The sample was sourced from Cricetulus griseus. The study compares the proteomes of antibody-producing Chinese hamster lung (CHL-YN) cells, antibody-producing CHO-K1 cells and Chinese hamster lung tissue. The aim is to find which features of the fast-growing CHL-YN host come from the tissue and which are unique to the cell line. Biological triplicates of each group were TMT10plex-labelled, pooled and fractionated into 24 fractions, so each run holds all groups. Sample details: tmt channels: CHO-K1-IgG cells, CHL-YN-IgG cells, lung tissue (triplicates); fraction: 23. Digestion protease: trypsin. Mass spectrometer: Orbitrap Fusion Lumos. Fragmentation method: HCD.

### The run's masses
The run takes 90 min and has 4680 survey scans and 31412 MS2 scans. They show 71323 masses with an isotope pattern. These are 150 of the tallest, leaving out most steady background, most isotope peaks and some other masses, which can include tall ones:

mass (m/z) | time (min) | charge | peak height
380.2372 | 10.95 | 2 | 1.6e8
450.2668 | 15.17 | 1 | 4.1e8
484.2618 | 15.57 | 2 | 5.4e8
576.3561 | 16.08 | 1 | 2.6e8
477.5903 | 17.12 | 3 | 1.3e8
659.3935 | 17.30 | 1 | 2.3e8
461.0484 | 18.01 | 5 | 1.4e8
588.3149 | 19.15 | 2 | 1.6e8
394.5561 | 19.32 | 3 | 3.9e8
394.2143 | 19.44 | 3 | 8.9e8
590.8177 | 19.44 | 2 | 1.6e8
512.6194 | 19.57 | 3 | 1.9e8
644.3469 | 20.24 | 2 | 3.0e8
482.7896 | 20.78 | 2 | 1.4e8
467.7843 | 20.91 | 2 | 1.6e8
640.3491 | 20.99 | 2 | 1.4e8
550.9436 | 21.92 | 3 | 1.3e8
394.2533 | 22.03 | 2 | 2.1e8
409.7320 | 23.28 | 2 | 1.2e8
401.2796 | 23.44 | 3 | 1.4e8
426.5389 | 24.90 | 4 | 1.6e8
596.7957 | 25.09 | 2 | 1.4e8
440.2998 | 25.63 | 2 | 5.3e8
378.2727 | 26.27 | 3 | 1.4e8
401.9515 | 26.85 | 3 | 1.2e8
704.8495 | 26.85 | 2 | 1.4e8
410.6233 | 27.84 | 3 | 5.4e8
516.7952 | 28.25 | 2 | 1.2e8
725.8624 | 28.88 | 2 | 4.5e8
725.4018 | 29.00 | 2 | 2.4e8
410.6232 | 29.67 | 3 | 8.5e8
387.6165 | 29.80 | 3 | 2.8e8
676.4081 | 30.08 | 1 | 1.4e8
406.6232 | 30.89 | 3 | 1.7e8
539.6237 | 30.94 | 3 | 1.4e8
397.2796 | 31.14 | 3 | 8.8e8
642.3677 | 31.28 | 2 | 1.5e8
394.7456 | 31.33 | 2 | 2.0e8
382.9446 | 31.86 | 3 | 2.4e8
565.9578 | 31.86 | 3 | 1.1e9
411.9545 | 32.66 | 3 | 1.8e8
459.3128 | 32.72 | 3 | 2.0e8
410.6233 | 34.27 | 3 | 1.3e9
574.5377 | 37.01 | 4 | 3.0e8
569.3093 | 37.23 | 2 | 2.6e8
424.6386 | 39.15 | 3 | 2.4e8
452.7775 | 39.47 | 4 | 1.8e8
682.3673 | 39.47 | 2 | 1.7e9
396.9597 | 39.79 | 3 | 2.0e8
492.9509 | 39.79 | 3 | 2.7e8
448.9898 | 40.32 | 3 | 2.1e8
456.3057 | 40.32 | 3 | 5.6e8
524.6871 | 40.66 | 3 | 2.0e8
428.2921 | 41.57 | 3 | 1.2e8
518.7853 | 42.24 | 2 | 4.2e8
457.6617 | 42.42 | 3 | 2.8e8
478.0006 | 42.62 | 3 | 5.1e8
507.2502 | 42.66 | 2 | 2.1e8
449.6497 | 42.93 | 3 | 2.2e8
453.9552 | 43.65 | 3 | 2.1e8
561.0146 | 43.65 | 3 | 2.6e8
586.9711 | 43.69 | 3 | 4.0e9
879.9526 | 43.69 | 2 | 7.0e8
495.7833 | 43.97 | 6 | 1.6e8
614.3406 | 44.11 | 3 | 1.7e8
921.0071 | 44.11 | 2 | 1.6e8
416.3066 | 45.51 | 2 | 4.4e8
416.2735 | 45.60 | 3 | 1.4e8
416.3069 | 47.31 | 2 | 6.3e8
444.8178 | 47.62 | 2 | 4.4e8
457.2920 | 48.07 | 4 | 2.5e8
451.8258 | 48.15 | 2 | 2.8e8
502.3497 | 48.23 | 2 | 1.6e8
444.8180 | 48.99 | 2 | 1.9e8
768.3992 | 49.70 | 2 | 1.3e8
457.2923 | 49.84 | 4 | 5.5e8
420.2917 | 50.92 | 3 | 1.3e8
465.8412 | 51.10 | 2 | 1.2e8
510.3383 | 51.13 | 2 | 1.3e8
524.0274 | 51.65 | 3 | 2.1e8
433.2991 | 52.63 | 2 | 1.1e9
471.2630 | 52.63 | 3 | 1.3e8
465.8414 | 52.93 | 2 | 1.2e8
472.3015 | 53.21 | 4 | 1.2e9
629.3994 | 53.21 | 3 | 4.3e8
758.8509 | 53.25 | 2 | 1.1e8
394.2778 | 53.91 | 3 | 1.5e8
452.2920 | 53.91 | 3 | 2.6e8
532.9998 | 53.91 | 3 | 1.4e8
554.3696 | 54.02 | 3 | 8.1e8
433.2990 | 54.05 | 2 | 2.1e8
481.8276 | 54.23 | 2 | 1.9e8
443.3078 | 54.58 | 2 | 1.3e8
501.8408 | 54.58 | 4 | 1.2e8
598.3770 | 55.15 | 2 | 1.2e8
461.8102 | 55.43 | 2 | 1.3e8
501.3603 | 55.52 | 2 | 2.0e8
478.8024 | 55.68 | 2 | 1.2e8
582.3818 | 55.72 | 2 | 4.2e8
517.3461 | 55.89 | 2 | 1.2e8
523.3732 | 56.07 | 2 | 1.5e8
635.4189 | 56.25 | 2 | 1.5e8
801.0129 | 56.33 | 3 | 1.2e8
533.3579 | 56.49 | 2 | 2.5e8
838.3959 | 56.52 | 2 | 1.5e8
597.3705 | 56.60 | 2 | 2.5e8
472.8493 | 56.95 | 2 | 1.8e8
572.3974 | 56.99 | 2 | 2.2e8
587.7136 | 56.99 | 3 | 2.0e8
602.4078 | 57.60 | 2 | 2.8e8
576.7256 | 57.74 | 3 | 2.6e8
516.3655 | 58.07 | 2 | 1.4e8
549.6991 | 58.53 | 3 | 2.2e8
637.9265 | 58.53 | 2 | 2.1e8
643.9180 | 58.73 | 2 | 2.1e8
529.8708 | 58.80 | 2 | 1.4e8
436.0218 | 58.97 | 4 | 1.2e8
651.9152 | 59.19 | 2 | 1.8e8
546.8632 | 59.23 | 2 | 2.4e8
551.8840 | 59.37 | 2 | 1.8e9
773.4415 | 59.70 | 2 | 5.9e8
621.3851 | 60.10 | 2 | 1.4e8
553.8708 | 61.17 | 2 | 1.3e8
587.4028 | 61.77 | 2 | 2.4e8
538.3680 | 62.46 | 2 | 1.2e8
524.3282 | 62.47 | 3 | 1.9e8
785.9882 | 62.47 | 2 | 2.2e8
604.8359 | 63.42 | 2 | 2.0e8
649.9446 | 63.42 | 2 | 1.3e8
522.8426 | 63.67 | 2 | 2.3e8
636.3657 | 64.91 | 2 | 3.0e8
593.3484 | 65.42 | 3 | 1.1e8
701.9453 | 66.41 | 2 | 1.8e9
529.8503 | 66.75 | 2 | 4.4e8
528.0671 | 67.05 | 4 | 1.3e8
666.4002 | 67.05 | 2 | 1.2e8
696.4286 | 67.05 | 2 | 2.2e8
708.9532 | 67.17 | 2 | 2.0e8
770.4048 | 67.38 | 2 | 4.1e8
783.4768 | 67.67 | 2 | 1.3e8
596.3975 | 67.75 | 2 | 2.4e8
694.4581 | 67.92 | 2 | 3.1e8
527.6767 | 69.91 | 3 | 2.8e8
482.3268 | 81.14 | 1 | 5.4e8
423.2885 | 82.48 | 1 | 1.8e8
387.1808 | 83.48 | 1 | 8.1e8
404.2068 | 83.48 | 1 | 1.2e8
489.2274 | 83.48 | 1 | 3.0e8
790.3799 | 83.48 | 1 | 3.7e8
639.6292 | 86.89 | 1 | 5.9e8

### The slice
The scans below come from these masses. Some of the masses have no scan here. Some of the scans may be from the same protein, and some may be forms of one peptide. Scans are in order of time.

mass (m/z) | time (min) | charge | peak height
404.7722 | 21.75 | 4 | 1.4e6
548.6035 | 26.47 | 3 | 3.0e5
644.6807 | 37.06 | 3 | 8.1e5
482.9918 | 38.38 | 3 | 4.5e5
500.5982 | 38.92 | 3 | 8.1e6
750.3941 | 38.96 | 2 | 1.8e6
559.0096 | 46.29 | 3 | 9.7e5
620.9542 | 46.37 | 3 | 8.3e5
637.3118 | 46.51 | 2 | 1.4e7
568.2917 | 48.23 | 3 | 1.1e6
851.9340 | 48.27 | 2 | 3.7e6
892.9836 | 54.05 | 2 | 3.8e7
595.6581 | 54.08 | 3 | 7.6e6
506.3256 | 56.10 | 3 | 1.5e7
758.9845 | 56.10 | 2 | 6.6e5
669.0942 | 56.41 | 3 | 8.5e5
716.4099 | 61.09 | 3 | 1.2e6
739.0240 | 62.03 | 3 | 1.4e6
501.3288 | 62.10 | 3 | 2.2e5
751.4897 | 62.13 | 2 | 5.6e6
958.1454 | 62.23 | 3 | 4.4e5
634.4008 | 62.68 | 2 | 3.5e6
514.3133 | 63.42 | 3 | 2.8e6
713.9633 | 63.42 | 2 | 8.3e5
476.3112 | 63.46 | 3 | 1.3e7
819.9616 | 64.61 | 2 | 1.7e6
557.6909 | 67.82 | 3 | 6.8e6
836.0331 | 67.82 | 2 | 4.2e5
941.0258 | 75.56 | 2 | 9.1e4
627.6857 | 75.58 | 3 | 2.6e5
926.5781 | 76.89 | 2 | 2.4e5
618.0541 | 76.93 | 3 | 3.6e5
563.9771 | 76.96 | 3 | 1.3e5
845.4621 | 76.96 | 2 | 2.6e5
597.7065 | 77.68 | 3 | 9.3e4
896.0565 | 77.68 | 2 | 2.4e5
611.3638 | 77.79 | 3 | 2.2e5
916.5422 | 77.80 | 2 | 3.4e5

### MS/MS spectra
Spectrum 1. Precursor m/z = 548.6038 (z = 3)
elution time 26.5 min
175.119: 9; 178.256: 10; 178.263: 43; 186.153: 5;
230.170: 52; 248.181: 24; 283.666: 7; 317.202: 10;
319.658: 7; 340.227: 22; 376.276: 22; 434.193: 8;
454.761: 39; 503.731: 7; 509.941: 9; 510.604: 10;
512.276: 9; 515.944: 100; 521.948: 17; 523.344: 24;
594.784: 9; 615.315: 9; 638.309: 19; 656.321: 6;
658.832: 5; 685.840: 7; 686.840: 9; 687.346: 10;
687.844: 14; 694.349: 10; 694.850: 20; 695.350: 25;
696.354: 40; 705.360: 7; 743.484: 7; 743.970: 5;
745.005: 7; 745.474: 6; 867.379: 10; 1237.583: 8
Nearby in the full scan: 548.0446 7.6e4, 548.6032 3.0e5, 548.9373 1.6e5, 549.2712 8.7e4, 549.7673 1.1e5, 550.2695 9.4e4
Call: unassigned

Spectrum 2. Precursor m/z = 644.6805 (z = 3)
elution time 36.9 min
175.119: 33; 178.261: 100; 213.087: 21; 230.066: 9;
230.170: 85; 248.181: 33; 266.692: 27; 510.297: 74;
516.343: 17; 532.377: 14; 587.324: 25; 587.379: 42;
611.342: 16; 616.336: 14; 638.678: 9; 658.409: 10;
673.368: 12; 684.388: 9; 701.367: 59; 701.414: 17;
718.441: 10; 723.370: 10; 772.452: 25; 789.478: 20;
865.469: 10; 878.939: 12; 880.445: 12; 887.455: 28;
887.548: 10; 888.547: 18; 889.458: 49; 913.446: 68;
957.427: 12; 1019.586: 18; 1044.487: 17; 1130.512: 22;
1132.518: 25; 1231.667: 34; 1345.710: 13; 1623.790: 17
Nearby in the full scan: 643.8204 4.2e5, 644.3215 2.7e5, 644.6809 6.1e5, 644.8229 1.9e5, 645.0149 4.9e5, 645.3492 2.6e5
Call: (+229.16)-EK(+100.02)NPDMVAGEK(+229.16)R
Posterior probability: 90%
Alternative assignments: none
Ion assignments: 175.12 (y1), 532.38 (y2), 266.69 (y2^2), 718.44 (y4), 789.48 (y5), 888.55 (y6), 1019.59 (y7), 510.30 (y7^2), 1231.67 (y9), 616.34 (y9^2), 1345.71 (y10), 587.32 (b2), 701.37 (b3), 913.45 (b5), 1044.49 (b6), 701.41 (y4-NH3), 772.45 (y5-NH3), 638.68 (precursor-H2O^3), 213.09 (int PD), 230.17 (cleaved tag)

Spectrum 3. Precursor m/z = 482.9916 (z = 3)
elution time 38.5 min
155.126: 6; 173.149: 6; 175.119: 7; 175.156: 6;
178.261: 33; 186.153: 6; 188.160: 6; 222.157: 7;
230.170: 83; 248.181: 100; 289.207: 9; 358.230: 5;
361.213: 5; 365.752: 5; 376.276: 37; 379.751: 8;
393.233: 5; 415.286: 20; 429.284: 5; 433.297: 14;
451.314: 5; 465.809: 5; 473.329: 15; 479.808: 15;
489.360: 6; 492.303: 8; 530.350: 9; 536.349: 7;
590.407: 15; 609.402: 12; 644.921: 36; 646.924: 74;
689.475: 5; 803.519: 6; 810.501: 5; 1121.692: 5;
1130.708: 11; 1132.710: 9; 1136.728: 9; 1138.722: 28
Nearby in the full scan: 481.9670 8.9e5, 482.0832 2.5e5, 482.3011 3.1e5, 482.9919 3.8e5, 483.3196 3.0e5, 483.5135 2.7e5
Call: (+229.16)-GK(+229.16)NVTLK(+229.16)
Posterior probability: 99%
Alternative assignments: none
Ion assignments: 376.28 (y1), 489.36 (y2), 590.41 (y3), 689.48 (y4), 803.52 (y5), 379.75 (b3^2), 429.28 (b4^2), 479.81 (b5^2), 536.35 (b6^2), 230.17 (cleaved tag)

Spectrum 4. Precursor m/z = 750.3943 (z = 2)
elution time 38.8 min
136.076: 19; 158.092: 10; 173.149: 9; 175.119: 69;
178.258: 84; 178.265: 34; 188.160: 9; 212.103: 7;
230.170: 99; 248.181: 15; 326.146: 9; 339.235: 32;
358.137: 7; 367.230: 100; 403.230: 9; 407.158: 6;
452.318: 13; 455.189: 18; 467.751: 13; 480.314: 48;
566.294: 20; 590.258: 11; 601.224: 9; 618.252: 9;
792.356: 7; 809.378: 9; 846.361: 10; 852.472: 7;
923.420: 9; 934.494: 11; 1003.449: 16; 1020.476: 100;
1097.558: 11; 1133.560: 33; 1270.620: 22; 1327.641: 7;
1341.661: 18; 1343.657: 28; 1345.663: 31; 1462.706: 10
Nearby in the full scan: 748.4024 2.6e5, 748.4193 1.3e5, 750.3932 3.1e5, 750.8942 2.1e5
Call: (+229.16)-HLPNNEYIDR
Posterior probability: 99%
Alternative assignments: none
Ion assignments: 175.12 (y1), 403.23 (y3), 566.29 (y4), 809.38 (y6), 923.42 (y7), 1020.48 (y8), 1133.56 (y9), 367.23 (b1), 480.31 (b2), 934.49 (b6), 467.75 (b6^2), 1097.56 (b7), 158.09 (y1-NH3), 792.36 (y6-NH3), 1003.45 (y8-NH3), 339.24 (a1), 452.32 (a2), 212.10 (int PN), 326.15 (int PNN), 358.14 (int NNE), 407.16 (int NEY), 455.19 (int PNNE), 618.25 (int PNNEY), 136.08 (imm Y), 230.17 (cleaved tag)

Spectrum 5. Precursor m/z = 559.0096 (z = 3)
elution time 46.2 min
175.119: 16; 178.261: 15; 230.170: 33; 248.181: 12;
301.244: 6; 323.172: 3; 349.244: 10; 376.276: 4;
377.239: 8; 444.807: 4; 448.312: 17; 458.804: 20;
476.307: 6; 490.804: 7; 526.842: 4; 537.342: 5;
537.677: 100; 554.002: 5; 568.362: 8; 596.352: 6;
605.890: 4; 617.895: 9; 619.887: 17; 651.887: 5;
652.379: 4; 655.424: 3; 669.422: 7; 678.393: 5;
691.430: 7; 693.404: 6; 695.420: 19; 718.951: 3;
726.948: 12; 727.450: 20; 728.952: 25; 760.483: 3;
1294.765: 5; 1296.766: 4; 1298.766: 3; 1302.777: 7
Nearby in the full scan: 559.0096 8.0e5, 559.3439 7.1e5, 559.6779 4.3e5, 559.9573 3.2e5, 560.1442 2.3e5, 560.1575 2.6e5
Call: (+229.16)-FVM(+15.99)K(+229.16)PPQVVR
Posterior probability: 99%
Alternative assignments: none
Ion assignments: 175.12 (y1), 695.42 (y6), 526.84 (y7^2), 377.24 (b1), 476.31 (b2), 490.80 (b4^2), 651.89 (b7^2), 678.39 (y6-NH3), 349.24 (a1), 448.31 (a2), 537.68 (precursor-CH4SO^3), 323.17 (int PPQ), 230.17 (cleaved tag)

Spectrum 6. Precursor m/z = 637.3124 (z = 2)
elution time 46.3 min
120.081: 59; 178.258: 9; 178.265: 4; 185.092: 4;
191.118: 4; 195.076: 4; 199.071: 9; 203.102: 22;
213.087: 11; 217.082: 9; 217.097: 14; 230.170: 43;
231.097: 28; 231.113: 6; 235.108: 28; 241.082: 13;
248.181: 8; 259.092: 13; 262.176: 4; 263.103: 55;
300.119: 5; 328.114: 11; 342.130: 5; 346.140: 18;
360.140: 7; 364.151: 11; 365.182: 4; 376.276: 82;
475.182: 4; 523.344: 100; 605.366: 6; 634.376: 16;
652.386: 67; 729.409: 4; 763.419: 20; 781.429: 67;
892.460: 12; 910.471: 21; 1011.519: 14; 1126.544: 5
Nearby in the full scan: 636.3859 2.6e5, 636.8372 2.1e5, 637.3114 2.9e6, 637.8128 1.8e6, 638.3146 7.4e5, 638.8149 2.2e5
Call: FDTEEEFK(+229.16)
Posterior probability: 99%
Alternative assignments: none
Ion assignments: 376.28 (y1), 523.34 (y2), 652.39 (y3), 781.43 (y4), 910.47 (y5), 1011.52 (y6), 1126.54 (y7), 263.10 (b2), 364.15 (b3), 634.38 (y3-H2O), 763.42 (y4-H2O), 892.46 (y5-H2O), 346.14 (b3-H2O), 475.18 (b4-H2O), 235.11 (a2), 199.07 (int DT-H2O), 203.10 (int TE-CO), 213.09 (int TE-H2O), 217.08 (int DT), 231.10 (int TE), 241.08 (int EE-H2O), 259.09 (int EE), 342.13 (int TEE-H2O), 360.14 (int TEE), 120.08 (imm F), 230.17 (cleaved tag)

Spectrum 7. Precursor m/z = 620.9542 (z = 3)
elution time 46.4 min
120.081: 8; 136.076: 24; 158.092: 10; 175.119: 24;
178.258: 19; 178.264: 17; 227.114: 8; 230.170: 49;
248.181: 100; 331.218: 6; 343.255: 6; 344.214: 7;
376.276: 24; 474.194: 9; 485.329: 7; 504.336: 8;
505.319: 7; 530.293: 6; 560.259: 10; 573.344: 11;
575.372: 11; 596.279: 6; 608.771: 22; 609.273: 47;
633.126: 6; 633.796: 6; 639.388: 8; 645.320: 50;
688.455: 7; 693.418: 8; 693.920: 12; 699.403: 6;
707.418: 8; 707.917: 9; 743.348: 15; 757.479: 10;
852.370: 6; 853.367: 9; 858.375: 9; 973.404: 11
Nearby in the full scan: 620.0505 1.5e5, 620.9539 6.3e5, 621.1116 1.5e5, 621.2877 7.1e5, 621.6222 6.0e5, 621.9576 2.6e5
Call: (+229.16)-GGWDSRDDFNSGYR
Posterior probability: 99%
Alternative assignments: none
Ion assignments: 175.12 (y1), 596.28 (y5), 743.35 (y6), 858.38 (y7), 973.40 (y8), 608.77 (y10^2), 344.21 (b2), 530.29 (b3), 645.32 (b4), 158.09 (y1-NH3), 474.19 (int DSRD), 120.08 (imm F), 136.08 (imm Y), 230.17 (cleaved tag)

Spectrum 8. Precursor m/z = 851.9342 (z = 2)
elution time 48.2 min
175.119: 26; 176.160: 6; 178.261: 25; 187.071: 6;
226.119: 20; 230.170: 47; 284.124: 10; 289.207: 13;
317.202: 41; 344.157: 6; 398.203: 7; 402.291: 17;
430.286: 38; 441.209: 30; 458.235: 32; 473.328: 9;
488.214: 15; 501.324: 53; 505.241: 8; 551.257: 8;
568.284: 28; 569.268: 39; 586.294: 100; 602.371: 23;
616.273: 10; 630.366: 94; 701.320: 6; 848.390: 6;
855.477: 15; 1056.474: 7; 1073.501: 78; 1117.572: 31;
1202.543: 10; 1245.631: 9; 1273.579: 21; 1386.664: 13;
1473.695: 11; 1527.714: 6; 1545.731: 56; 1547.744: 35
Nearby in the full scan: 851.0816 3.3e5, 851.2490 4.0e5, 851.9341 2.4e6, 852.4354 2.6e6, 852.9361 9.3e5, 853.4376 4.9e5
Call: (+229.16)-SLAEPQFDQPGER
Posterior probability: 99%
Alternative assignments: none
Ion assignments: 175.12 (y1), 458.24 (y4), 586.29 (y5), 701.32 (y6), 848.39 (y7), 1073.50 (y9), 1202.54 (y10), 1273.58 (y11), 1386.66 (y12), 317.20 (b1), 430.29 (b2), 501.32 (b3), 630.37 (b4), 855.48 (b6), 1117.57 (b8), 1245.63 (b9), 344.16 (y3-NH3), 441.21 (y4-NH3), 568.28 (y5-H2O), 569.27 (y5-NH3), 1056.47 (y9-NH3), 289.21 (a1), 402.29 (a2), 473.33 (a3), 602.37 (a4), 187.07 (int GE), 226.12 (int PQ), 284.12 (int PGE), 488.21 (int PQFD), 616.27 (int PQFDQ), 230.17 (cleaved tag)

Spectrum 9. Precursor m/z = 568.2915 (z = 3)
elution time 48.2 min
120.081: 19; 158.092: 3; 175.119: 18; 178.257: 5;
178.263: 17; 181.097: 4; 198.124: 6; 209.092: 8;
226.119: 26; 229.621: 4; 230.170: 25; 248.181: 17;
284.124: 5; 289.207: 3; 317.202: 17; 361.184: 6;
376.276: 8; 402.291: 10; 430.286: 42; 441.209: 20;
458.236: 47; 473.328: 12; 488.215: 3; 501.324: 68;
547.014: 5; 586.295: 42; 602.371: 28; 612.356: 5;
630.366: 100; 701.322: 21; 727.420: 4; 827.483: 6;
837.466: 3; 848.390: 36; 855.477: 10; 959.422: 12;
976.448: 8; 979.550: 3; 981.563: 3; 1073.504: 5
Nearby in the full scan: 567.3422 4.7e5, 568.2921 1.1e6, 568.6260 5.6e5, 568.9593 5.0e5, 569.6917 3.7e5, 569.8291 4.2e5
Same neutral mass as scan 8, in a different charge state and at about the same time. Recurring here: scan 8's b4, b6, y1, y4, y5, y6, y7 and y9.
Call: (+229.16)-SLAEPQFDQPGER
Posterior probability: 99%
Alternative assignments: none
Ion assignments: 175.12 (y1), 361.18 (y3), 181.10 (y3^2), 458.24 (y4), 229.62 (y4^2), 586.30 (y5), 701.32 (y6), 848.39 (y7), 976.45 (y8), 1073.50 (y9), 317.20 (b1), 430.29 (b2), 501.32 (b3), 630.37 (b4), 727.42 (b5), 855.48 (b6), 158.09 (y1-NH3), 441.21 (y4-NH3), 959.42 (y8-NH3), 612.36 (b4-H2O), 837.47 (b6-H2O), 289.21 (a1), 402.29 (a2), 473.33 (a3), 602.37 (a4), 827.48 (a6), 198.12 (int PQ-CO), 226.12 (int PQ), 284.12 (int PGE), 488.22 (int PQFD), 120.08 (imm F), 230.17 (cleaved tag)

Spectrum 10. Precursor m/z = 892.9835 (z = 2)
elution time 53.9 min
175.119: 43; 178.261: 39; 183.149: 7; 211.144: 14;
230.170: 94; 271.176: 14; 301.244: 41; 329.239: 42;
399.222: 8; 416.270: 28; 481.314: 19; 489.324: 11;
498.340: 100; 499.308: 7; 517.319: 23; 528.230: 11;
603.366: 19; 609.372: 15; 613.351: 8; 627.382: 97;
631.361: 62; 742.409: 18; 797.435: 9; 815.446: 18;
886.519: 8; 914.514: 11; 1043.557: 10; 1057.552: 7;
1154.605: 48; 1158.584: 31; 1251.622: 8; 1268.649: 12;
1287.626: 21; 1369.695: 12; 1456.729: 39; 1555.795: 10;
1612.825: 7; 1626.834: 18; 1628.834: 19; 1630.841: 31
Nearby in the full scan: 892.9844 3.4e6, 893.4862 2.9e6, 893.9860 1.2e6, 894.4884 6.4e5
Call: (+229.16)-VSTNPSVEDEPLLR
Posterior probability: 99%
Alternative assignments: none
Ion assignments: 175.12 (y1), 498.34 (y4), 627.38 (y5), 742.41 (y6), 1057.55 (y9), 1154.61 (y10), 1268.65 (y11), 1369.70 (y12), 1456.73 (y13), 329.24 (b1), 416.27 (b2), 517.32 (b3), 631.36 (b4), 815.45 (b6), 914.51 (b7), 1043.56 (b8), 1158.58 (b9), 1287.63 (b10), 271.18 (y2-NH3), 481.31 (y4-NH3), 609.37 (y5-H2O), 1251.62 (y11-NH3), 499.31 (b3-H2O), 613.35 (b4-H2O), 797.44 (b6-H2O), 301.24 (a1), 489.32 (a3), 603.37 (a4), 886.52 (a7), 183.15 (int PL-CO), 211.14 (int PL), 528.23 (int PSVED), 230.17 (cleaved tag)

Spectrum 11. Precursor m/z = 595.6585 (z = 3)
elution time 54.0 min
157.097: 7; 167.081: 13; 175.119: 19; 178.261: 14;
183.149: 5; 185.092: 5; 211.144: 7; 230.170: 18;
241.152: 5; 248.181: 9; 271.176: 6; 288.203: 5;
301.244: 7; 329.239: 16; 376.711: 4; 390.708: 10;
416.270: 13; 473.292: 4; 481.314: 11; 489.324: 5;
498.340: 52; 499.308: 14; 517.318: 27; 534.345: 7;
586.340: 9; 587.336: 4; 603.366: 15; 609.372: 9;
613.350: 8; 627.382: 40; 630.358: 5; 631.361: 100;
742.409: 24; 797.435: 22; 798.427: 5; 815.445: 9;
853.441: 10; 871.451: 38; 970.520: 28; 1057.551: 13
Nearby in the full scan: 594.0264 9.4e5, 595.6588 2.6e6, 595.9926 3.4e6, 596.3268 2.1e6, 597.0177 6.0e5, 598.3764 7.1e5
The same neutral mass as scan 10, in a different charge state and at about the same time. The peaks in common include scan 10's b3, b4, b6, y1, y4, y5, y6 and y9.
Call: (+229.16)-VSTNPSVEDEPLLR
Posterior probability: 99%
Alternative assignments: none
Ion assignments: 175.12 (y1), 288.20 (y2), 498.34 (y4), 627.38 (y5), 742.41 (y6), 871.45 (y7), 970.52 (y8), 1057.55 (y9), 329.24 (b1), 416.27 (b2), 517.32 (b3), 631.36 (b4), 815.45 (b6), 271.18 (y2-NH3), 481.31 (y4-NH3), 609.37 (y5-H2O), 853.44 (y7-H2O), 499.31 (b3-H2O), 613.35 (b4-H2O), 797.44 (b6-H2O), 798.43 (b6-NH3), 301.24 (a1), 489.32 (a3), 603.37 (a4), 157.10 (int PS-CO), 167.08 (int PS-H2O), 183.15 (int PL-CO), 185.09 (int PS), 211.14 (int PL), 230.17 (cleaved tag)

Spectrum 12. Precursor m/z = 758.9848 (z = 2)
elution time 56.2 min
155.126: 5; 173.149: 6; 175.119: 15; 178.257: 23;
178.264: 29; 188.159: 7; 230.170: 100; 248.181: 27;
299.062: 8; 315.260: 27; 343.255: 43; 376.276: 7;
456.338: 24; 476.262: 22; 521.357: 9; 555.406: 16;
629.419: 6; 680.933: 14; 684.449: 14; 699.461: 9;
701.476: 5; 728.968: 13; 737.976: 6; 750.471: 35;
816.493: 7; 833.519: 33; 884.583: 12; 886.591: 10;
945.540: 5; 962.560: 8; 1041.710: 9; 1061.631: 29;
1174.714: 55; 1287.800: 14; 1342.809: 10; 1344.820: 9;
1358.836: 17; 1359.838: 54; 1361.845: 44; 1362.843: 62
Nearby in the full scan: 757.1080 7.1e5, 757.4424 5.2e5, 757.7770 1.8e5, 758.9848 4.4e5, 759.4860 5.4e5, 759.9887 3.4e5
Call: (+229.16)-IIVEK(+229.16)PFGR
Posterior probability: 99%
Alternative assignments: none
Ion assignments: 175.12 (y1), 476.26 (y4), 833.52 (y5), 962.56 (y6), 1061.63 (y7), 1174.71 (y8), 343.26 (b1), 456.34 (b2), 555.41 (b3), 684.45 (b4), 1041.71 (b5), 521.36 (b5^2), 816.49 (y5-NH3), 945.54 (y6-NH3), 315.26 (a1), 750.47 (precursor-NH3^2), 699.46 (int IVEK(+229.16)), 230.17 (cleaved tag)

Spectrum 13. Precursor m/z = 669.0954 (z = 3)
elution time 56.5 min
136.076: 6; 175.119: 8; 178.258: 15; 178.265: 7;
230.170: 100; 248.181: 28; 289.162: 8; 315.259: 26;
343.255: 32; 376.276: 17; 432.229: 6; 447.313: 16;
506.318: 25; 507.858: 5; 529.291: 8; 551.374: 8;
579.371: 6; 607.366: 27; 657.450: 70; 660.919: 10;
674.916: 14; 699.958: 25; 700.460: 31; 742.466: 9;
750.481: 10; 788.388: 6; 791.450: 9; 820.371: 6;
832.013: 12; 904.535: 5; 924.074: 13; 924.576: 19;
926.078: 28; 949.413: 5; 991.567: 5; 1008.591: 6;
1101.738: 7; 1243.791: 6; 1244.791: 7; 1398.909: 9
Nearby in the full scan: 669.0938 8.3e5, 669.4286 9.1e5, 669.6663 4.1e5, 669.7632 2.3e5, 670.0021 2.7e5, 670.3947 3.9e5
Call: (+229.16)-IYTPSISK(+229.16)PLAK(+229.16)
Posterior probability: 99%
Alternative assignments: none
Ion assignments: 376.28 (y1), 447.31 (y2), 657.45 (y4), 507.86 (y5^2), 1101.74 (y6), 551.37 (y6^2), 1398.91 (y9), 699.96 (y9^2), 750.48 (y10^2), 832.01 (y11^2), 343.26 (b1), 506.32 (b2), 607.37 (b3), 791.45 (b5), 904.54 (b6), 991.57 (b7), 674.92 (b8^2), 315.26 (a1), 579.37 (a3), 742.47 (int PSISK(+229.16)), 136.08 (imm Y), 230.17 (cleaved tag), 700.46 (y9^2 isotope)

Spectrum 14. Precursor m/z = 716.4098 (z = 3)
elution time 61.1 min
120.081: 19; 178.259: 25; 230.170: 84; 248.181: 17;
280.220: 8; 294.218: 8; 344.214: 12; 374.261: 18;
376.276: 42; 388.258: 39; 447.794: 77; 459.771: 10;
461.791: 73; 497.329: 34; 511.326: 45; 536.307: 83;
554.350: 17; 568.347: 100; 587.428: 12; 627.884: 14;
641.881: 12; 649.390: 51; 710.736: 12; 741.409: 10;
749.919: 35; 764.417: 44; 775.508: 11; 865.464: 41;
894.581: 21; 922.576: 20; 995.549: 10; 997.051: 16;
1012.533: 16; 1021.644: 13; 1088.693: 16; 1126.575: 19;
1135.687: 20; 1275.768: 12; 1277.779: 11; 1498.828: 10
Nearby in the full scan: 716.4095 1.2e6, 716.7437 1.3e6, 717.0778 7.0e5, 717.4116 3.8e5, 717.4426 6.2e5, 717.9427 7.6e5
Call: (+229.16)-K(+229.16)TSFVNFTDIC(+57.02)K(+229.16)
Posterior probability: 99%
Alternative assignments: none
Ion assignments: 376.28 (y1), 536.31 (y2), 649.39 (y3), 764.42 (y4), 865.46 (y5), 1012.53 (y6), 1126.58 (y7), 587.43 (b1), 294.22 (b1^2), 775.51 (b3), 388.26 (b3^2), 922.58 (b4), 461.79 (b4^2), 1021.64 (b5), 511.33 (b5^2), 1135.69 (b6), 568.35 (b6^2), 641.88 (b7^2), 1498.83 (b9), 749.92 (b9^2), 741.41 (b9-NH3^2), 894.58 (a4), 710.74 (precursor-NH3^3), 120.08 (imm F), 230.17 (cleaved tag)

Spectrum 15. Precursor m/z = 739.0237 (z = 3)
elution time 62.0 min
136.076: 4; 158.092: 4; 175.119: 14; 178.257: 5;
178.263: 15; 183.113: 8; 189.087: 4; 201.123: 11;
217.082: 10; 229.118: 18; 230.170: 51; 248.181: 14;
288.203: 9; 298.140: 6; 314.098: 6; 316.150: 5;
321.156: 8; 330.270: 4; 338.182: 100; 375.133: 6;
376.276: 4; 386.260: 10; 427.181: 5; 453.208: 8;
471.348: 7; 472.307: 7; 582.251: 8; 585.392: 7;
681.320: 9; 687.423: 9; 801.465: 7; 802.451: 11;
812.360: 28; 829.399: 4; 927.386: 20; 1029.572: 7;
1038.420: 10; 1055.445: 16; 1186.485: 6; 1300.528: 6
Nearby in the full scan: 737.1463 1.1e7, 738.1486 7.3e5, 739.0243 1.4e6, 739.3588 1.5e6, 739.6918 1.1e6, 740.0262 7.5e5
Call: LDSELK(+229.16)NMQDMVEDYR
Posterior probability: 99%
Alternative assignments: none
Ion assignments: 175.12 (y1), 338.18 (y2), 453.21 (y3), 582.25 (y4), 681.32 (y5), 812.36 (y6), 927.39 (y7), 1055.45 (y8), 1186.49 (y9), 1300.53 (y10), 829.40 (y11^2), 229.12 (b2), 316.15 (b3), 1029.57 (b7), 158.09 (y1-NH3), 321.16 (y2-NH3), 1038.42 (y8-NH3), 298.14 (b3-H2O), 427.18 (b4-H2O), 201.12 (a2), 189.09 (int SE-CO), 217.08 (int SE), 375.13 (int MQD), 471.35 (int LK(+229.16)), 472.31 (int K(+229.16)N), 585.39 (int LK(+229.16)N), 687.42 (int SELK(+229.16)), 136.08 (imm Y), 230.17 (cleaved tag)

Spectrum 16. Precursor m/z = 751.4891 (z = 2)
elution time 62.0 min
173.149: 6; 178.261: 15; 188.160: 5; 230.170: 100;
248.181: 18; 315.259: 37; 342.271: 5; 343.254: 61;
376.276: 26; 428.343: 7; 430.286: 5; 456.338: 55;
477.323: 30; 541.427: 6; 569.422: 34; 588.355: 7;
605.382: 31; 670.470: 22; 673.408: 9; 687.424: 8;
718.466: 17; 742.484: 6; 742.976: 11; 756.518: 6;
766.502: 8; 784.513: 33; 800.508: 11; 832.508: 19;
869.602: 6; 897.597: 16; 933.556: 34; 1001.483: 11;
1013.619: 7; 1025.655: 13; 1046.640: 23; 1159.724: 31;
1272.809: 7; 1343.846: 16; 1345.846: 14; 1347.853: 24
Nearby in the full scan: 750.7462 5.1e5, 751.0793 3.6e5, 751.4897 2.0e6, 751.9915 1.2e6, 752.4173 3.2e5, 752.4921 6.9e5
Call: (+229.16)-ILLTNIQTK(+229.16)
Posterior probability: 99%
Alternative assignments: none
Ion assignments: 376.28 (y1), 477.32 (y2), 605.38 (y3), 718.47 (y4), 832.51 (y5), 933.56 (y6), 1046.64 (y7), 1159.72 (y8), 343.25 (b1), 456.34 (b2), 569.42 (b3), 670.47 (b4), 784.51 (b5), 897.60 (b6), 1025.66 (b7), 588.36 (y3-NH3), 766.50 (b5-H2O), 315.26 (a1), 428.34 (a2), 541.43 (a3), 756.52 (a5), 869.60 (a6), 742.48 (precursor-H2O^2), 742.98 (precursor-NH3^2), 230.17 (cleaved tag)

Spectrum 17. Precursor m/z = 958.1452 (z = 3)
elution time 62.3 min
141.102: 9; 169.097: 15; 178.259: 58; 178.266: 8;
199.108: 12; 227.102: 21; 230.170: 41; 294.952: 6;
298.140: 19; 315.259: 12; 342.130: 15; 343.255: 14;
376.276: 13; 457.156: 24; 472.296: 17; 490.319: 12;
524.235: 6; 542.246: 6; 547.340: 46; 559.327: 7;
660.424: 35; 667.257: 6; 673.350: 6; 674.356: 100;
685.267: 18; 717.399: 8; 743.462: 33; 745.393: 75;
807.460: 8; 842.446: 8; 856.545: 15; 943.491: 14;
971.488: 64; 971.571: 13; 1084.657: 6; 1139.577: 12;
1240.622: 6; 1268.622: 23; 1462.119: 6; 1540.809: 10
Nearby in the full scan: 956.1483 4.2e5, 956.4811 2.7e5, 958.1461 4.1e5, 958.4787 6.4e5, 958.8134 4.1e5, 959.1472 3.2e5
Call: (+229.16)-IESDAPEPAEPEDDLDIM(+15.99)LGNK(+229.16)
Posterior probability: 99%
Alternative assignments: none
Ion assignments: 376.28 (y1), 490.32 (y2), 547.34 (y3), 660.42 (y4), 807.46 (y5), 343.26 (b1), 472.30 (b2), 559.33 (b3), 674.36 (b4), 745.39 (b5), 842.45 (b6), 971.49 (b7), 1139.58 (b9), 1268.62 (b10), 743.46 (y5-CH4SO), 856.55 (y6-CH4SO), 971.57 (y7-CH4SO), 1084.66 (y8-CH4SO), 1540.81 (y12-CH4SO), 315.26 (a1), 717.40 (a5), 943.49 (a7), 1240.62 (a10), 141.10 (int AP-CO), 169.10 (int AP), 199.11 (int PE-CO), 227.10 (int PE), 298.14 (int APE), 342.13 (int PED), 457.16 (int PEDD), 524.24 (int PEPAE), 685.27 (int PEDDLD), 230.17 (cleaved tag)

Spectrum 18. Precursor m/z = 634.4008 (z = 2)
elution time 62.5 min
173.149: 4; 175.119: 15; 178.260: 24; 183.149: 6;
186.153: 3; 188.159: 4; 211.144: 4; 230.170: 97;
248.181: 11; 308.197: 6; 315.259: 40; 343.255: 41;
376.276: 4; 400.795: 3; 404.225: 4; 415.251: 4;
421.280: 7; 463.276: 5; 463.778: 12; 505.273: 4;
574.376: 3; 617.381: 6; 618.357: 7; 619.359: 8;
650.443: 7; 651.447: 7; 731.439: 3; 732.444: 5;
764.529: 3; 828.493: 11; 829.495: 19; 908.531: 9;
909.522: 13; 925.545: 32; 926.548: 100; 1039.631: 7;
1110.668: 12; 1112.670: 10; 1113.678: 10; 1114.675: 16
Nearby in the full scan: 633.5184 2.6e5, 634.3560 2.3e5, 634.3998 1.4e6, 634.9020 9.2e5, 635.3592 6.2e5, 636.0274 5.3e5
Call: (+229.16)-LPPILTSAAR
Posterior probability: 99%
Alternative assignments: none
Ion assignments: 175.12 (y1), 404.23 (y4), 505.27 (y5), 618.36 (y6), 731.44 (y7), 828.49 (y8), 925.55 (y9), 463.28 (y9^2), 343.26 (b1), 650.44 (b4), 315.26 (a1), 308.20 (int PPI), 421.28 (int PPIL), 230.17 (cleaved tag)

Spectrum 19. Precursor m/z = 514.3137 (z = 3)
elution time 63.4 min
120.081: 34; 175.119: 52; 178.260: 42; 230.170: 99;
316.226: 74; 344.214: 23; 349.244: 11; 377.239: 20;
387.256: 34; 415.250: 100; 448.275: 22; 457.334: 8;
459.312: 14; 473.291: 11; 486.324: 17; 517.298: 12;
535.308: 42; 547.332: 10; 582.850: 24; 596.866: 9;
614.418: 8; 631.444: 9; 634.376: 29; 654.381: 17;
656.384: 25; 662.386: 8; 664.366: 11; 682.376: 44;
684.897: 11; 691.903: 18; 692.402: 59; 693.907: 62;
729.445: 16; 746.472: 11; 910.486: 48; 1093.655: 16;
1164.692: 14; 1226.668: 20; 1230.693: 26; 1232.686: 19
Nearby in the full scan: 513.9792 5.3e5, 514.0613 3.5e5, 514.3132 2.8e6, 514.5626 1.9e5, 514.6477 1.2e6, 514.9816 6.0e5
Call: (+229.16)-FASFIDK(+229.16)VR
Posterior probability: 99%
Alternative assignments: none
Ion assignments: 175.12 (y1), 631.44 (y3), 316.23 (y3^2), 746.47 (y4), 1093.66 (y7), 547.33 (y7^2), 1164.69 (y8), 582.85 (y8^2), 377.24 (b1), 448.28 (b2), 535.31 (b3), 682.38 (b4), 910.49 (b6), 634.38 (b7^2), 614.42 (y3-NH3), 729.45 (y4-NH3), 517.30 (b3-H2O), 664.37 (b4-H2O), 349.24 (a1), 654.38 (a4), 457.33 (int K(+229.16)V), 473.29 (int DK(+229.16)), 120.08 (imm F), 230.17 (cleaved tag)

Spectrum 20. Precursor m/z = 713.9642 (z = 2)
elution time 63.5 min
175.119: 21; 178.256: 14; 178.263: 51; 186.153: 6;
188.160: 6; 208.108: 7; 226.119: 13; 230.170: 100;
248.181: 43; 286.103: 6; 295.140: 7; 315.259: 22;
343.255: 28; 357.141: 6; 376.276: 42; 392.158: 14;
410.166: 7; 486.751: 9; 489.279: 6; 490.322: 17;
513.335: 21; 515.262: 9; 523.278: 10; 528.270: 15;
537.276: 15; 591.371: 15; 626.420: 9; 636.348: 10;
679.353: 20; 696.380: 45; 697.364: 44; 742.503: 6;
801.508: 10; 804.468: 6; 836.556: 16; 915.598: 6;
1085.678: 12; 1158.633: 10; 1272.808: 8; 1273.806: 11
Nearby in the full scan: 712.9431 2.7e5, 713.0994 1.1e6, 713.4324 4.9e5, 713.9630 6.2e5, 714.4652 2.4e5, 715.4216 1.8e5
Call: (+229.16)-IFTPLLHK(+229.16)
Posterior probability: 99%
Alternative assignments: none
Ion assignments: 376.28 (y1), 513.34 (y2), 626.42 (y3), 836.56 (y5), 343.26 (b1), 490.32 (b2), 591.37 (b3), 801.51 (b5), 315.26 (a1), 230.17 (cleaved tag)

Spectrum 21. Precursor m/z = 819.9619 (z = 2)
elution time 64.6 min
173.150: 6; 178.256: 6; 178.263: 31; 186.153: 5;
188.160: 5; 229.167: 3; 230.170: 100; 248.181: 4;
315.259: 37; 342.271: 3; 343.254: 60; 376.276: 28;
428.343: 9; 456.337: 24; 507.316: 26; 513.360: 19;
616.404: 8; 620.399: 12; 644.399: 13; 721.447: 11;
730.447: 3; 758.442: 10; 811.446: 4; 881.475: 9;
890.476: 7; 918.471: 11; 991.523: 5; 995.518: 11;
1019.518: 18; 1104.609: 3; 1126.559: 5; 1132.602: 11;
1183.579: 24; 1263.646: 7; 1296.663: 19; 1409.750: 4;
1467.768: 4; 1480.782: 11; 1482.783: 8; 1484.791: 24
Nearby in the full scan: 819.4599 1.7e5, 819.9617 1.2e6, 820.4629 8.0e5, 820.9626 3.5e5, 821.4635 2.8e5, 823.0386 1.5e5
Call: (+229.16)-LIGMNC(+57.02)TLMK(+229.16)
Posterior probability: 99%
Alternative assignments: none
Ion assignments: 376.28 (y1), 507.32 (y2), 620.40 (y3), 721.45 (y4), 881.48 (y5), 995.52 (y6), 1126.56 (y7), 1183.58 (y8), 1296.66 (y9), 343.25 (b1), 456.34 (b2), 513.36 (b3), 644.40 (b4), 758.44 (b5), 918.47 (b6), 1019.52 (b7), 1132.60 (b8), 1263.65 (b9), 315.26 (a1), 428.34 (a2), 616.40 (a4), 730.45 (a5), 890.48 (a6), 991.52 (a7), 1104.61 (a8), 811.45 (precursor-NH3^2), 230.17 (cleaved tag)

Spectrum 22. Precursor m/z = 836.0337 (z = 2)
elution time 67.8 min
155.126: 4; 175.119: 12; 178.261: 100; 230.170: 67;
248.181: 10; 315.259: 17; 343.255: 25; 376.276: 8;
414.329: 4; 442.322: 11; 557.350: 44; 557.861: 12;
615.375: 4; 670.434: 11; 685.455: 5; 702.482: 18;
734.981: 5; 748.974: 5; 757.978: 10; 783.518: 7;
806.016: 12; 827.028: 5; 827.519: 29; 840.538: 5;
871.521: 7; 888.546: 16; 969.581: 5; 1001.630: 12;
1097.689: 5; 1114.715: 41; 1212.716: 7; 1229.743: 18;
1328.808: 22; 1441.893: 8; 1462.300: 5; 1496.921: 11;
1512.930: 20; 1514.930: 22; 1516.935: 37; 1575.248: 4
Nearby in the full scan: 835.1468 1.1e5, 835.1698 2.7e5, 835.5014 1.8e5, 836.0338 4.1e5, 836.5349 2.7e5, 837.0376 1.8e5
Call: (+229.16)-LVDLLGEGLK(+229.16)R
Posterior probability: 99%
Alternative assignments: none
Ion assignments: 175.12 (y1), 702.48 (y4), 888.55 (y6), 1001.63 (y7), 1114.72 (y8), 557.86 (y8^2), 1229.74 (y9), 615.38 (y9^2), 1328.81 (y10), 343.26 (b1), 442.32 (b2), 557.35 (b3), 670.43 (b4), 783.52 (b5), 840.54 (b6), 969.58 (b7), 748.97 (b10^2), 685.46 (y4-NH3), 871.52 (y6-NH3), 1097.69 (y8-NH3), 1212.72 (y9-NH3), 315.26 (a1), 414.33 (a2), 827.03 (precursor-H2O^2), 827.52 (precursor-NH3^2), 230.17 (cleaved tag)

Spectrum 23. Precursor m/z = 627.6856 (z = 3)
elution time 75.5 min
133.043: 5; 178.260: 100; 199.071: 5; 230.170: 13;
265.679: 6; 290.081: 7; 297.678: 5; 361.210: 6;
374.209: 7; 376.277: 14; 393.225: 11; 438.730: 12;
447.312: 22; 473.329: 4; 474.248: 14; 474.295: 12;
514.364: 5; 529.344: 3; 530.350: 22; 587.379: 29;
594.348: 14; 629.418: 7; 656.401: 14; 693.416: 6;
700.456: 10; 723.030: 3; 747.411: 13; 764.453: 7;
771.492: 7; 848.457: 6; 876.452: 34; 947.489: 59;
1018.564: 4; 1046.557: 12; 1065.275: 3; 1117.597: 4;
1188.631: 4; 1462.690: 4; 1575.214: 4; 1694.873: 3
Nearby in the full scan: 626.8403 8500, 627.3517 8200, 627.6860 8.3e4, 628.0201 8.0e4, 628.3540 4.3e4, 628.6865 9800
Call: (+229.16)-MLLC(+57.02)EAVAAVM(+15.99)AK(+229.16)
Posterior probability: 99%
Alternative assignments: none
Ion assignments: 376.28 (y1), 447.31 (y2), 594.35 (y3), 297.68 (y3^2), 693.42 (y4), 764.45 (y5), 361.21 (b1), 474.30 (b2), 587.38 (b3), 747.41 (b4), 876.45 (b5), 947.49 (b6), 1046.56 (b7), 1117.60 (b8), 1188.63 (b9), 530.35 (y3-CH4SO), 265.68 (y3-CH4SO^2), 629.42 (y4-CH4SO), 700.46 (y5-CH4SO), 771.49 (y6-CH4SO), 848.46 (a5), 1018.56 (a7), 290.08 (int C(+57.02)E), 133.04 (imm C(cam)), 230.17 (cleaved tag)

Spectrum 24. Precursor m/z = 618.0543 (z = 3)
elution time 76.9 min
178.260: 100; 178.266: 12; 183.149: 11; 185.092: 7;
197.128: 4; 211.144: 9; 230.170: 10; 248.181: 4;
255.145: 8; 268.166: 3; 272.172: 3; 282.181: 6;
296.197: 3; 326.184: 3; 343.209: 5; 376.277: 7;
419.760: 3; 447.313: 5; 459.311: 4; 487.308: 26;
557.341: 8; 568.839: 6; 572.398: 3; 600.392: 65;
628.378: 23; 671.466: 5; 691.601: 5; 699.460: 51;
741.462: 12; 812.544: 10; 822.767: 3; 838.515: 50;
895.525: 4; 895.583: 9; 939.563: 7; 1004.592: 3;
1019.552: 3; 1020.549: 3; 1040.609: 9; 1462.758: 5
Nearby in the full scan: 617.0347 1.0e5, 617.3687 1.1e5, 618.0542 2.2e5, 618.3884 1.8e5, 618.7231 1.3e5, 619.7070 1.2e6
Call: (+229.16)-SGLLVLTTPLATLAPR
Posterior probability: 99%
Alternative assignments: none
Ion assignments: 272.17 (y2), 343.21 (y3), 557.34 (y5), 628.38 (y6), 741.46 (y7), 838.52 (y8), 419.76 (y8^2), 939.56 (y9), 1040.61 (y10), 487.31 (b3), 600.39 (b4), 699.46 (b5), 812.54 (b6), 255.15 (y2-NH3), 326.18 (y3-NH3), 568.84 (y11-NH3^2), 895.58 (b7-H2O), 459.31 (a3), 572.40 (a4), 671.47 (a5), 183.15 (int PL-CO), 211.14 (int PL), 282.18 (int PLA), 230.17 (cleaved tag)

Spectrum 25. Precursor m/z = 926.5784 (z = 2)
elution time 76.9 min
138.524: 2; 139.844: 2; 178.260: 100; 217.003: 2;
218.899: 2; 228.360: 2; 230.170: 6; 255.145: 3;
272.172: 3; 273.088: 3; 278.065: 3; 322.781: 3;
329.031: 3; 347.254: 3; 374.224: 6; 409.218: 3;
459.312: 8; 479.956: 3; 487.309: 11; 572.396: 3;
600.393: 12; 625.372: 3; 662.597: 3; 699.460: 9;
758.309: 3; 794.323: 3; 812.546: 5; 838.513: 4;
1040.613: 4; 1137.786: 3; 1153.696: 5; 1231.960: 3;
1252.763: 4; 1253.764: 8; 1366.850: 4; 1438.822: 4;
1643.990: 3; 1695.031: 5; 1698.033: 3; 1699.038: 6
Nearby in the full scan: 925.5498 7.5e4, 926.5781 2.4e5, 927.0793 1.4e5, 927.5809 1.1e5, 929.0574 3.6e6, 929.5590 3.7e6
The same neutral mass as scan 24, in a different charge state and at about the same time. Recurring here: scan 24's b3, b4, b5, b6, y2, y8 and y10.
Call: (+229.16)-SGLLVLTTPLATLAPR
Posterior probability: 90%
Alternative assignments: none
Ion assignments: 272.17 (y2), 838.51 (y8), 1040.61 (y10), 1153.70 (y11), 1252.76 (y12), 374.22 (b2), 487.31 (b3), 600.39 (b4), 699.46 (b5), 812.55 (b6), 255.15 (y2-NH3), 459.31 (a3), 572.40 (a4), 230.17 (cleaved tag)

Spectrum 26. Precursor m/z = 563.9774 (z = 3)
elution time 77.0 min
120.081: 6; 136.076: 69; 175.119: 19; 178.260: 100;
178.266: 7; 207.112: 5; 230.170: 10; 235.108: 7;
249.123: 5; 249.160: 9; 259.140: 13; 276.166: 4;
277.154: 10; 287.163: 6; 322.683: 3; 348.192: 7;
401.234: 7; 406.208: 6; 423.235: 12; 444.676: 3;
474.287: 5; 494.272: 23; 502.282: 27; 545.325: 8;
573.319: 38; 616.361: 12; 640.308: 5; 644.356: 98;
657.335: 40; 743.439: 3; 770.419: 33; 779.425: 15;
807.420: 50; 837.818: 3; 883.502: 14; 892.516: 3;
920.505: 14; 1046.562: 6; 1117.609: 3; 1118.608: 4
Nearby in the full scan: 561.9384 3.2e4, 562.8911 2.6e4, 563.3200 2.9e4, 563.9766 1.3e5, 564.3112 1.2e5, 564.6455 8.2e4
Call: (+229.16)-GNTAAYLLYAFTR
Posterior probability: 99%
Alternative assignments: none
Ion assignments: 175.12 (y1), 276.17 (y2), 423.24 (y3), 494.27 (y4), 657.34 (y5), 770.42 (y6), 883.50 (y7), 1046.56 (y8), 1117.61 (y9), 401.23 (b2), 502.28 (b3), 573.32 (b4), 644.36 (b5), 807.42 (b6), 920.51 (b7), 259.14 (y2-NH3), 406.21 (y3-NH3), 640.31 (y5-NH3), 474.29 (a3), 545.33 (a4), 616.36 (a5), 779.43 (a6), 207.11 (int AY-CO), 235.11 (int AY), 249.12 (int FT), 249.16 (int YL-CO), 277.15 (int YL), 348.19 (int AYL), 120.08 (imm F), 136.08 (imm Y), 230.17 (cleaved tag), 1118.61 (y9 isotope)

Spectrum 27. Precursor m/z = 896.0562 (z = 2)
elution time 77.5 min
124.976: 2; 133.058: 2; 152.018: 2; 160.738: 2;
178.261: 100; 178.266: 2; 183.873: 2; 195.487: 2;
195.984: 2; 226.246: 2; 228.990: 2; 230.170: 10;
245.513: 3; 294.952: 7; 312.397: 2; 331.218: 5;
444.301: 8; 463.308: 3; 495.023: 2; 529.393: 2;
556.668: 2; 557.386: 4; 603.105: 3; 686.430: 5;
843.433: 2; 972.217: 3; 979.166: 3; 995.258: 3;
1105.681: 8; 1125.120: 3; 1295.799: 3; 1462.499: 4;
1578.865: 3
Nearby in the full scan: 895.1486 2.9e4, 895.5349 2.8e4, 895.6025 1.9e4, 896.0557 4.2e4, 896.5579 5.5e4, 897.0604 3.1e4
Call: (+229.16)-TLIEPFTLLASK(+229.16)
Posterior probability: 90%
Alternative assignments: none
Ion assignments: 463.31 (y2), 1105.68 (y8), 331.22 (b1), 444.30 (b2), 557.39 (b3), 686.43 (b4), 529.39 (a3), 230.17 (cleaved tag)

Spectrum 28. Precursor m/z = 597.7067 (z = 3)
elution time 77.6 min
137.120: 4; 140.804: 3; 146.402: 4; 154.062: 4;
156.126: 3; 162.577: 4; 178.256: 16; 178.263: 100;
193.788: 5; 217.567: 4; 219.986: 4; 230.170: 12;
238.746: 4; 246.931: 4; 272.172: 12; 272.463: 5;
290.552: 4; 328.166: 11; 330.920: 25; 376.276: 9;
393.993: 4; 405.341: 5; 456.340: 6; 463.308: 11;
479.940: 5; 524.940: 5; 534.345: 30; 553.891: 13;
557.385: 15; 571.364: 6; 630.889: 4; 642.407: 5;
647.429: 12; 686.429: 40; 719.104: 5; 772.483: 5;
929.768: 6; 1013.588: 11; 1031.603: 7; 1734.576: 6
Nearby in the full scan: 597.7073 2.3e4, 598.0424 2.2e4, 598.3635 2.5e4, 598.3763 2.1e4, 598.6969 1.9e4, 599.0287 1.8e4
Same neutral mass as scan 27, at another charge and at about the same time. Shared peaks include scan 27's b3, b4 and y2.
Call: (+229.16)-TLIEPFTLLASK(+229.16)
Posterior probability: 99%
Alternative assignments: none
Ion assignments: 376.28 (y1), 463.31 (y2), 534.35 (y3), 647.43 (y4), 557.39 (b3), 686.43 (b4), 1031.60 (b7), 1013.59 (b7-H2O), 230.17 (cleaved tag)

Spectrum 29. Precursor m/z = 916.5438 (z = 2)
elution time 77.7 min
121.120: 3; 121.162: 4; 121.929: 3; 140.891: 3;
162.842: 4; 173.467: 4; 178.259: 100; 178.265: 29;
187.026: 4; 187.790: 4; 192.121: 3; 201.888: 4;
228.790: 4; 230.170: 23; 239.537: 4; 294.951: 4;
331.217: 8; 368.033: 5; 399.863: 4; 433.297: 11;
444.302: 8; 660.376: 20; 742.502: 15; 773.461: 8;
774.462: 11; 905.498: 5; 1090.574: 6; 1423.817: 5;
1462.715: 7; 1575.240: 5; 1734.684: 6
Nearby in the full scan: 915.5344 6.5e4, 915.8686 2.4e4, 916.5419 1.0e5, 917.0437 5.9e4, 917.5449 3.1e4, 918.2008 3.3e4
Call: (+229.16)-TLTDIMWPVIGK(+229.16)
Posterior probability: 99%
Alternative assignments: none
Ion assignments: 433.30 (y2), 742.50 (y5), 331.22 (b1), 444.30 (b2), 660.38 (b4), 773.46 (b5), 1090.57 (b7), 230.17 (cleaved tag)

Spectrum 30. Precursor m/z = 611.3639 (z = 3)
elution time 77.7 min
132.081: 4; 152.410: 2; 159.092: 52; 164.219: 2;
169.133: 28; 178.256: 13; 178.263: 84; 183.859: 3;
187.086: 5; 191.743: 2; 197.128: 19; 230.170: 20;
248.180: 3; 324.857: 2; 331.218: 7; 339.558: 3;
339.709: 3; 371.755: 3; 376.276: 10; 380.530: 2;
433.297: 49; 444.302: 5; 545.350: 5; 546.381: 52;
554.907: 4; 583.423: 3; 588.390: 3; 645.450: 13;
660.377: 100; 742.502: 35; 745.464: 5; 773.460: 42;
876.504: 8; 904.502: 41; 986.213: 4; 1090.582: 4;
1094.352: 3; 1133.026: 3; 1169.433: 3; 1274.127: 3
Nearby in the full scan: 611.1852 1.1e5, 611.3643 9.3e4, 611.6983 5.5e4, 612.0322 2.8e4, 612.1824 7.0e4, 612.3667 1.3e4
The same neutral mass as scan 29, in a different charge state and at about the same time. Recurring here: that scan's b1, b2, b4, b5, b7, y2 and y5.
Call: (+229.16)-TLTDIMWPVIGK(+229.16)
Posterior probability: 99%
Alternative assignments: none
Ion assignments: 376.28 (y1), 433.30 (y2), 546.38 (y3), 645.45 (y4), 742.50 (y5), 371.76 (y5^2), 331.22 (b1), 444.30 (b2), 545.35 (b3), 660.38 (b4), 773.46 (b5), 904.50 (b6), 1090.58 (b7), 745.46 (a5), 876.50 (a6), 169.13 (int PV-CO), 197.13 (int PV), 159.09 (imm W), 230.17 (cleaved tag)

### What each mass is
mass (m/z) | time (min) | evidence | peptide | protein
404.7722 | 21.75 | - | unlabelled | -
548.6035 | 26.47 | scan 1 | unlabelled | -
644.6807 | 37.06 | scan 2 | (+229.16)-EK(+100.02)NPDMVAGEK(+229.16)R | Eif2s2
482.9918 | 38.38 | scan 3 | (+229.16)-GK(+229.16)NVTLK(+229.16) | Nucleosome assembly protein 1-like 1 isoform 1 (A0A061IHW7)
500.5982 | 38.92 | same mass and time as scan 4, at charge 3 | (+229.16)-HLPNNEYIDR | RARS1
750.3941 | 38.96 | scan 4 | (+229.16)-HLPNNEYIDR | RARS1
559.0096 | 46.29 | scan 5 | (+229.16)-FVM(+15.99)K(+229.16)PPQVVR | Eif2s2
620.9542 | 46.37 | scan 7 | (+229.16)-GGWDSRDDFNSGYR | Eif4h
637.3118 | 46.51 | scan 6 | FDTEEEFK(+229.16) | RARS1
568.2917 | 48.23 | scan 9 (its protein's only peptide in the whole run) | (+229.16)-SLAEPQFDQPGER | Itgb2 (rests on one peptide)
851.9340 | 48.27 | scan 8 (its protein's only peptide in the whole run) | (+229.16)-SLAEPQFDQPGER | Itgb2 (rests on one peptide)
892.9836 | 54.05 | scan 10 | (+229.16)-VSTNPSVEDEPLLR | Rrm2
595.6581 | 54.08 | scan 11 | (+229.16)-VSTNPSVEDEPLLR | Rrm2
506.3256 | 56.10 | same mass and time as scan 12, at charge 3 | (+229.16)-IIVEK(+229.16)PFGR | G6PD
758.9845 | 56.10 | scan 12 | (+229.16)-IIVEK(+229.16)PFGR | G6PD
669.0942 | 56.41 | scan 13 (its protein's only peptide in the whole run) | (+229.16)-IYTPSISK(+229.16)PLAK(+229.16) | Cdkal1 (rests on one peptide)
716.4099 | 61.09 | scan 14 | (+229.16)-K(+229.16)TSFVNFTDIC(+57.02)K(+229.16) | Eif2s2
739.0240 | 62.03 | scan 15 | LDSELK(+229.16)NMQDMVEDYR | KRT1 of Homo sapiens (or a close relative), a contaminant
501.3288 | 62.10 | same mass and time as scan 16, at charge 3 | (+229.16)-ILLTNIQTK(+229.16) | Coasy
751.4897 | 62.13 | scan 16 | (+229.16)-ILLTNIQTK(+229.16) | Coasy
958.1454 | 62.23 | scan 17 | (+229.16)-IESDAPEPAEPEDDLDIM(+15.99)LGNK(+229.16) | Eif2s2
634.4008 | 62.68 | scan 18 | (+229.16)-LPPILTSAAR | Coasy
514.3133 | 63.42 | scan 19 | (+229.16)-FASFIDK(+229.16)VR | KRT1 of Homo sapiens (or a close relative), a contaminant
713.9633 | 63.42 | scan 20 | (+229.16)-IFTPLLHK(+229.16) | G6PD
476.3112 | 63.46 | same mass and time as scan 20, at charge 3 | (+229.16)-IFTPLLHK(+229.16) | G6PD
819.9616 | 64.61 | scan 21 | (+229.16)-LIGMNC(+57.02)TLMK(+229.16) | Rrm2
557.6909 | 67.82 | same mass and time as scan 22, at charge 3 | (+229.16)-LVDLLGEGLK(+229.16)R | RARS1
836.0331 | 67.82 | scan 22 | (+229.16)-LVDLLGEGLK(+229.16)R | RARS1
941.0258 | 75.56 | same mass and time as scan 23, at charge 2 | (+229.16)-MLLC(+57.02)EAVAAVM(+15.99)AK(+229.16) | RARS1
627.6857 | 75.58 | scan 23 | (+229.16)-MLLC(+57.02)EAVAAVM(+15.99)AK(+229.16) | RARS1
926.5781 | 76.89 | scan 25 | (+229.16)-SGLLVLTTPLATLAPR | Coasy
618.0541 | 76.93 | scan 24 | (+229.16)-SGLLVLTTPLATLAPR | Coasy
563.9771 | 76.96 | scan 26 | (+229.16)-GNTAAYLLYAFTR | RARS1
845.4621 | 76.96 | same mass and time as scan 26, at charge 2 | (+229.16)-GNTAAYLLYAFTR | RARS1
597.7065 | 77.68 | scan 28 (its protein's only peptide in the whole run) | (+229.16)-TLIEPFTLLASK(+229.16) | Nkiras1 (rests on one peptide)
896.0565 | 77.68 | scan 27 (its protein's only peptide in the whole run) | (+229.16)-TLIEPFTLLASK(+229.16) | Nkiras1 (rests on one peptide)
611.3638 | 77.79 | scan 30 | (+229.16)-TLTDIMWPVIGK(+229.16) | Coasy
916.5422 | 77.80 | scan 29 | (+229.16)-TLTDIMWPVIGK(+229.16) | Coasy

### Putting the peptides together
- Scans 2, 5, 14 and 17: 4 peptides of Eukaryotic translation initiation factor 2 subunit 2 (Eif2s2, A0A8C2QCM5). These scans cover residues 105-126, 191-202, 204-213 and 218-229 of its 335 residues.
- Scans 4, 6, 22, 23 and 26: 5 peptides of Arginine--tRNA ligase, cytoplasmic (RARS1, P37880). These scans cover residues 145-154, 281-288, 463-473, 529-541 and 636-648 of its 661 residues.
- Scans 10, 11 and 21: 2 peptides of Ribonucleoside-diphosphate reductase subunit M2 (Rrm2, G3I2K8). These scans cover residues 62-75 and 313-322 of its 390 residues.
- Scans 12 and 20: 2 peptides of Glucose-6-phosphate 1-dehydrogenase (G6PD, O55044). These scans cover residues 167-175 and 464-471 of its 515 residues.
- Scans 15 and 19: 2 peptides of Keratin, type II cytoskeletal 1 (KRT1, P04264, Homo sapiens), a common contaminant. These scans cover residues 191-199 and 252-267 of its 644 residues.
- Scans 16, 18, 24, 25, 29 and 30: 4 peptides of Bifunctional coenzyme A synthase (Coasy, G3HLX5). These scans cover residues 6-31, 85-93 and 438-449 of its 563 residues.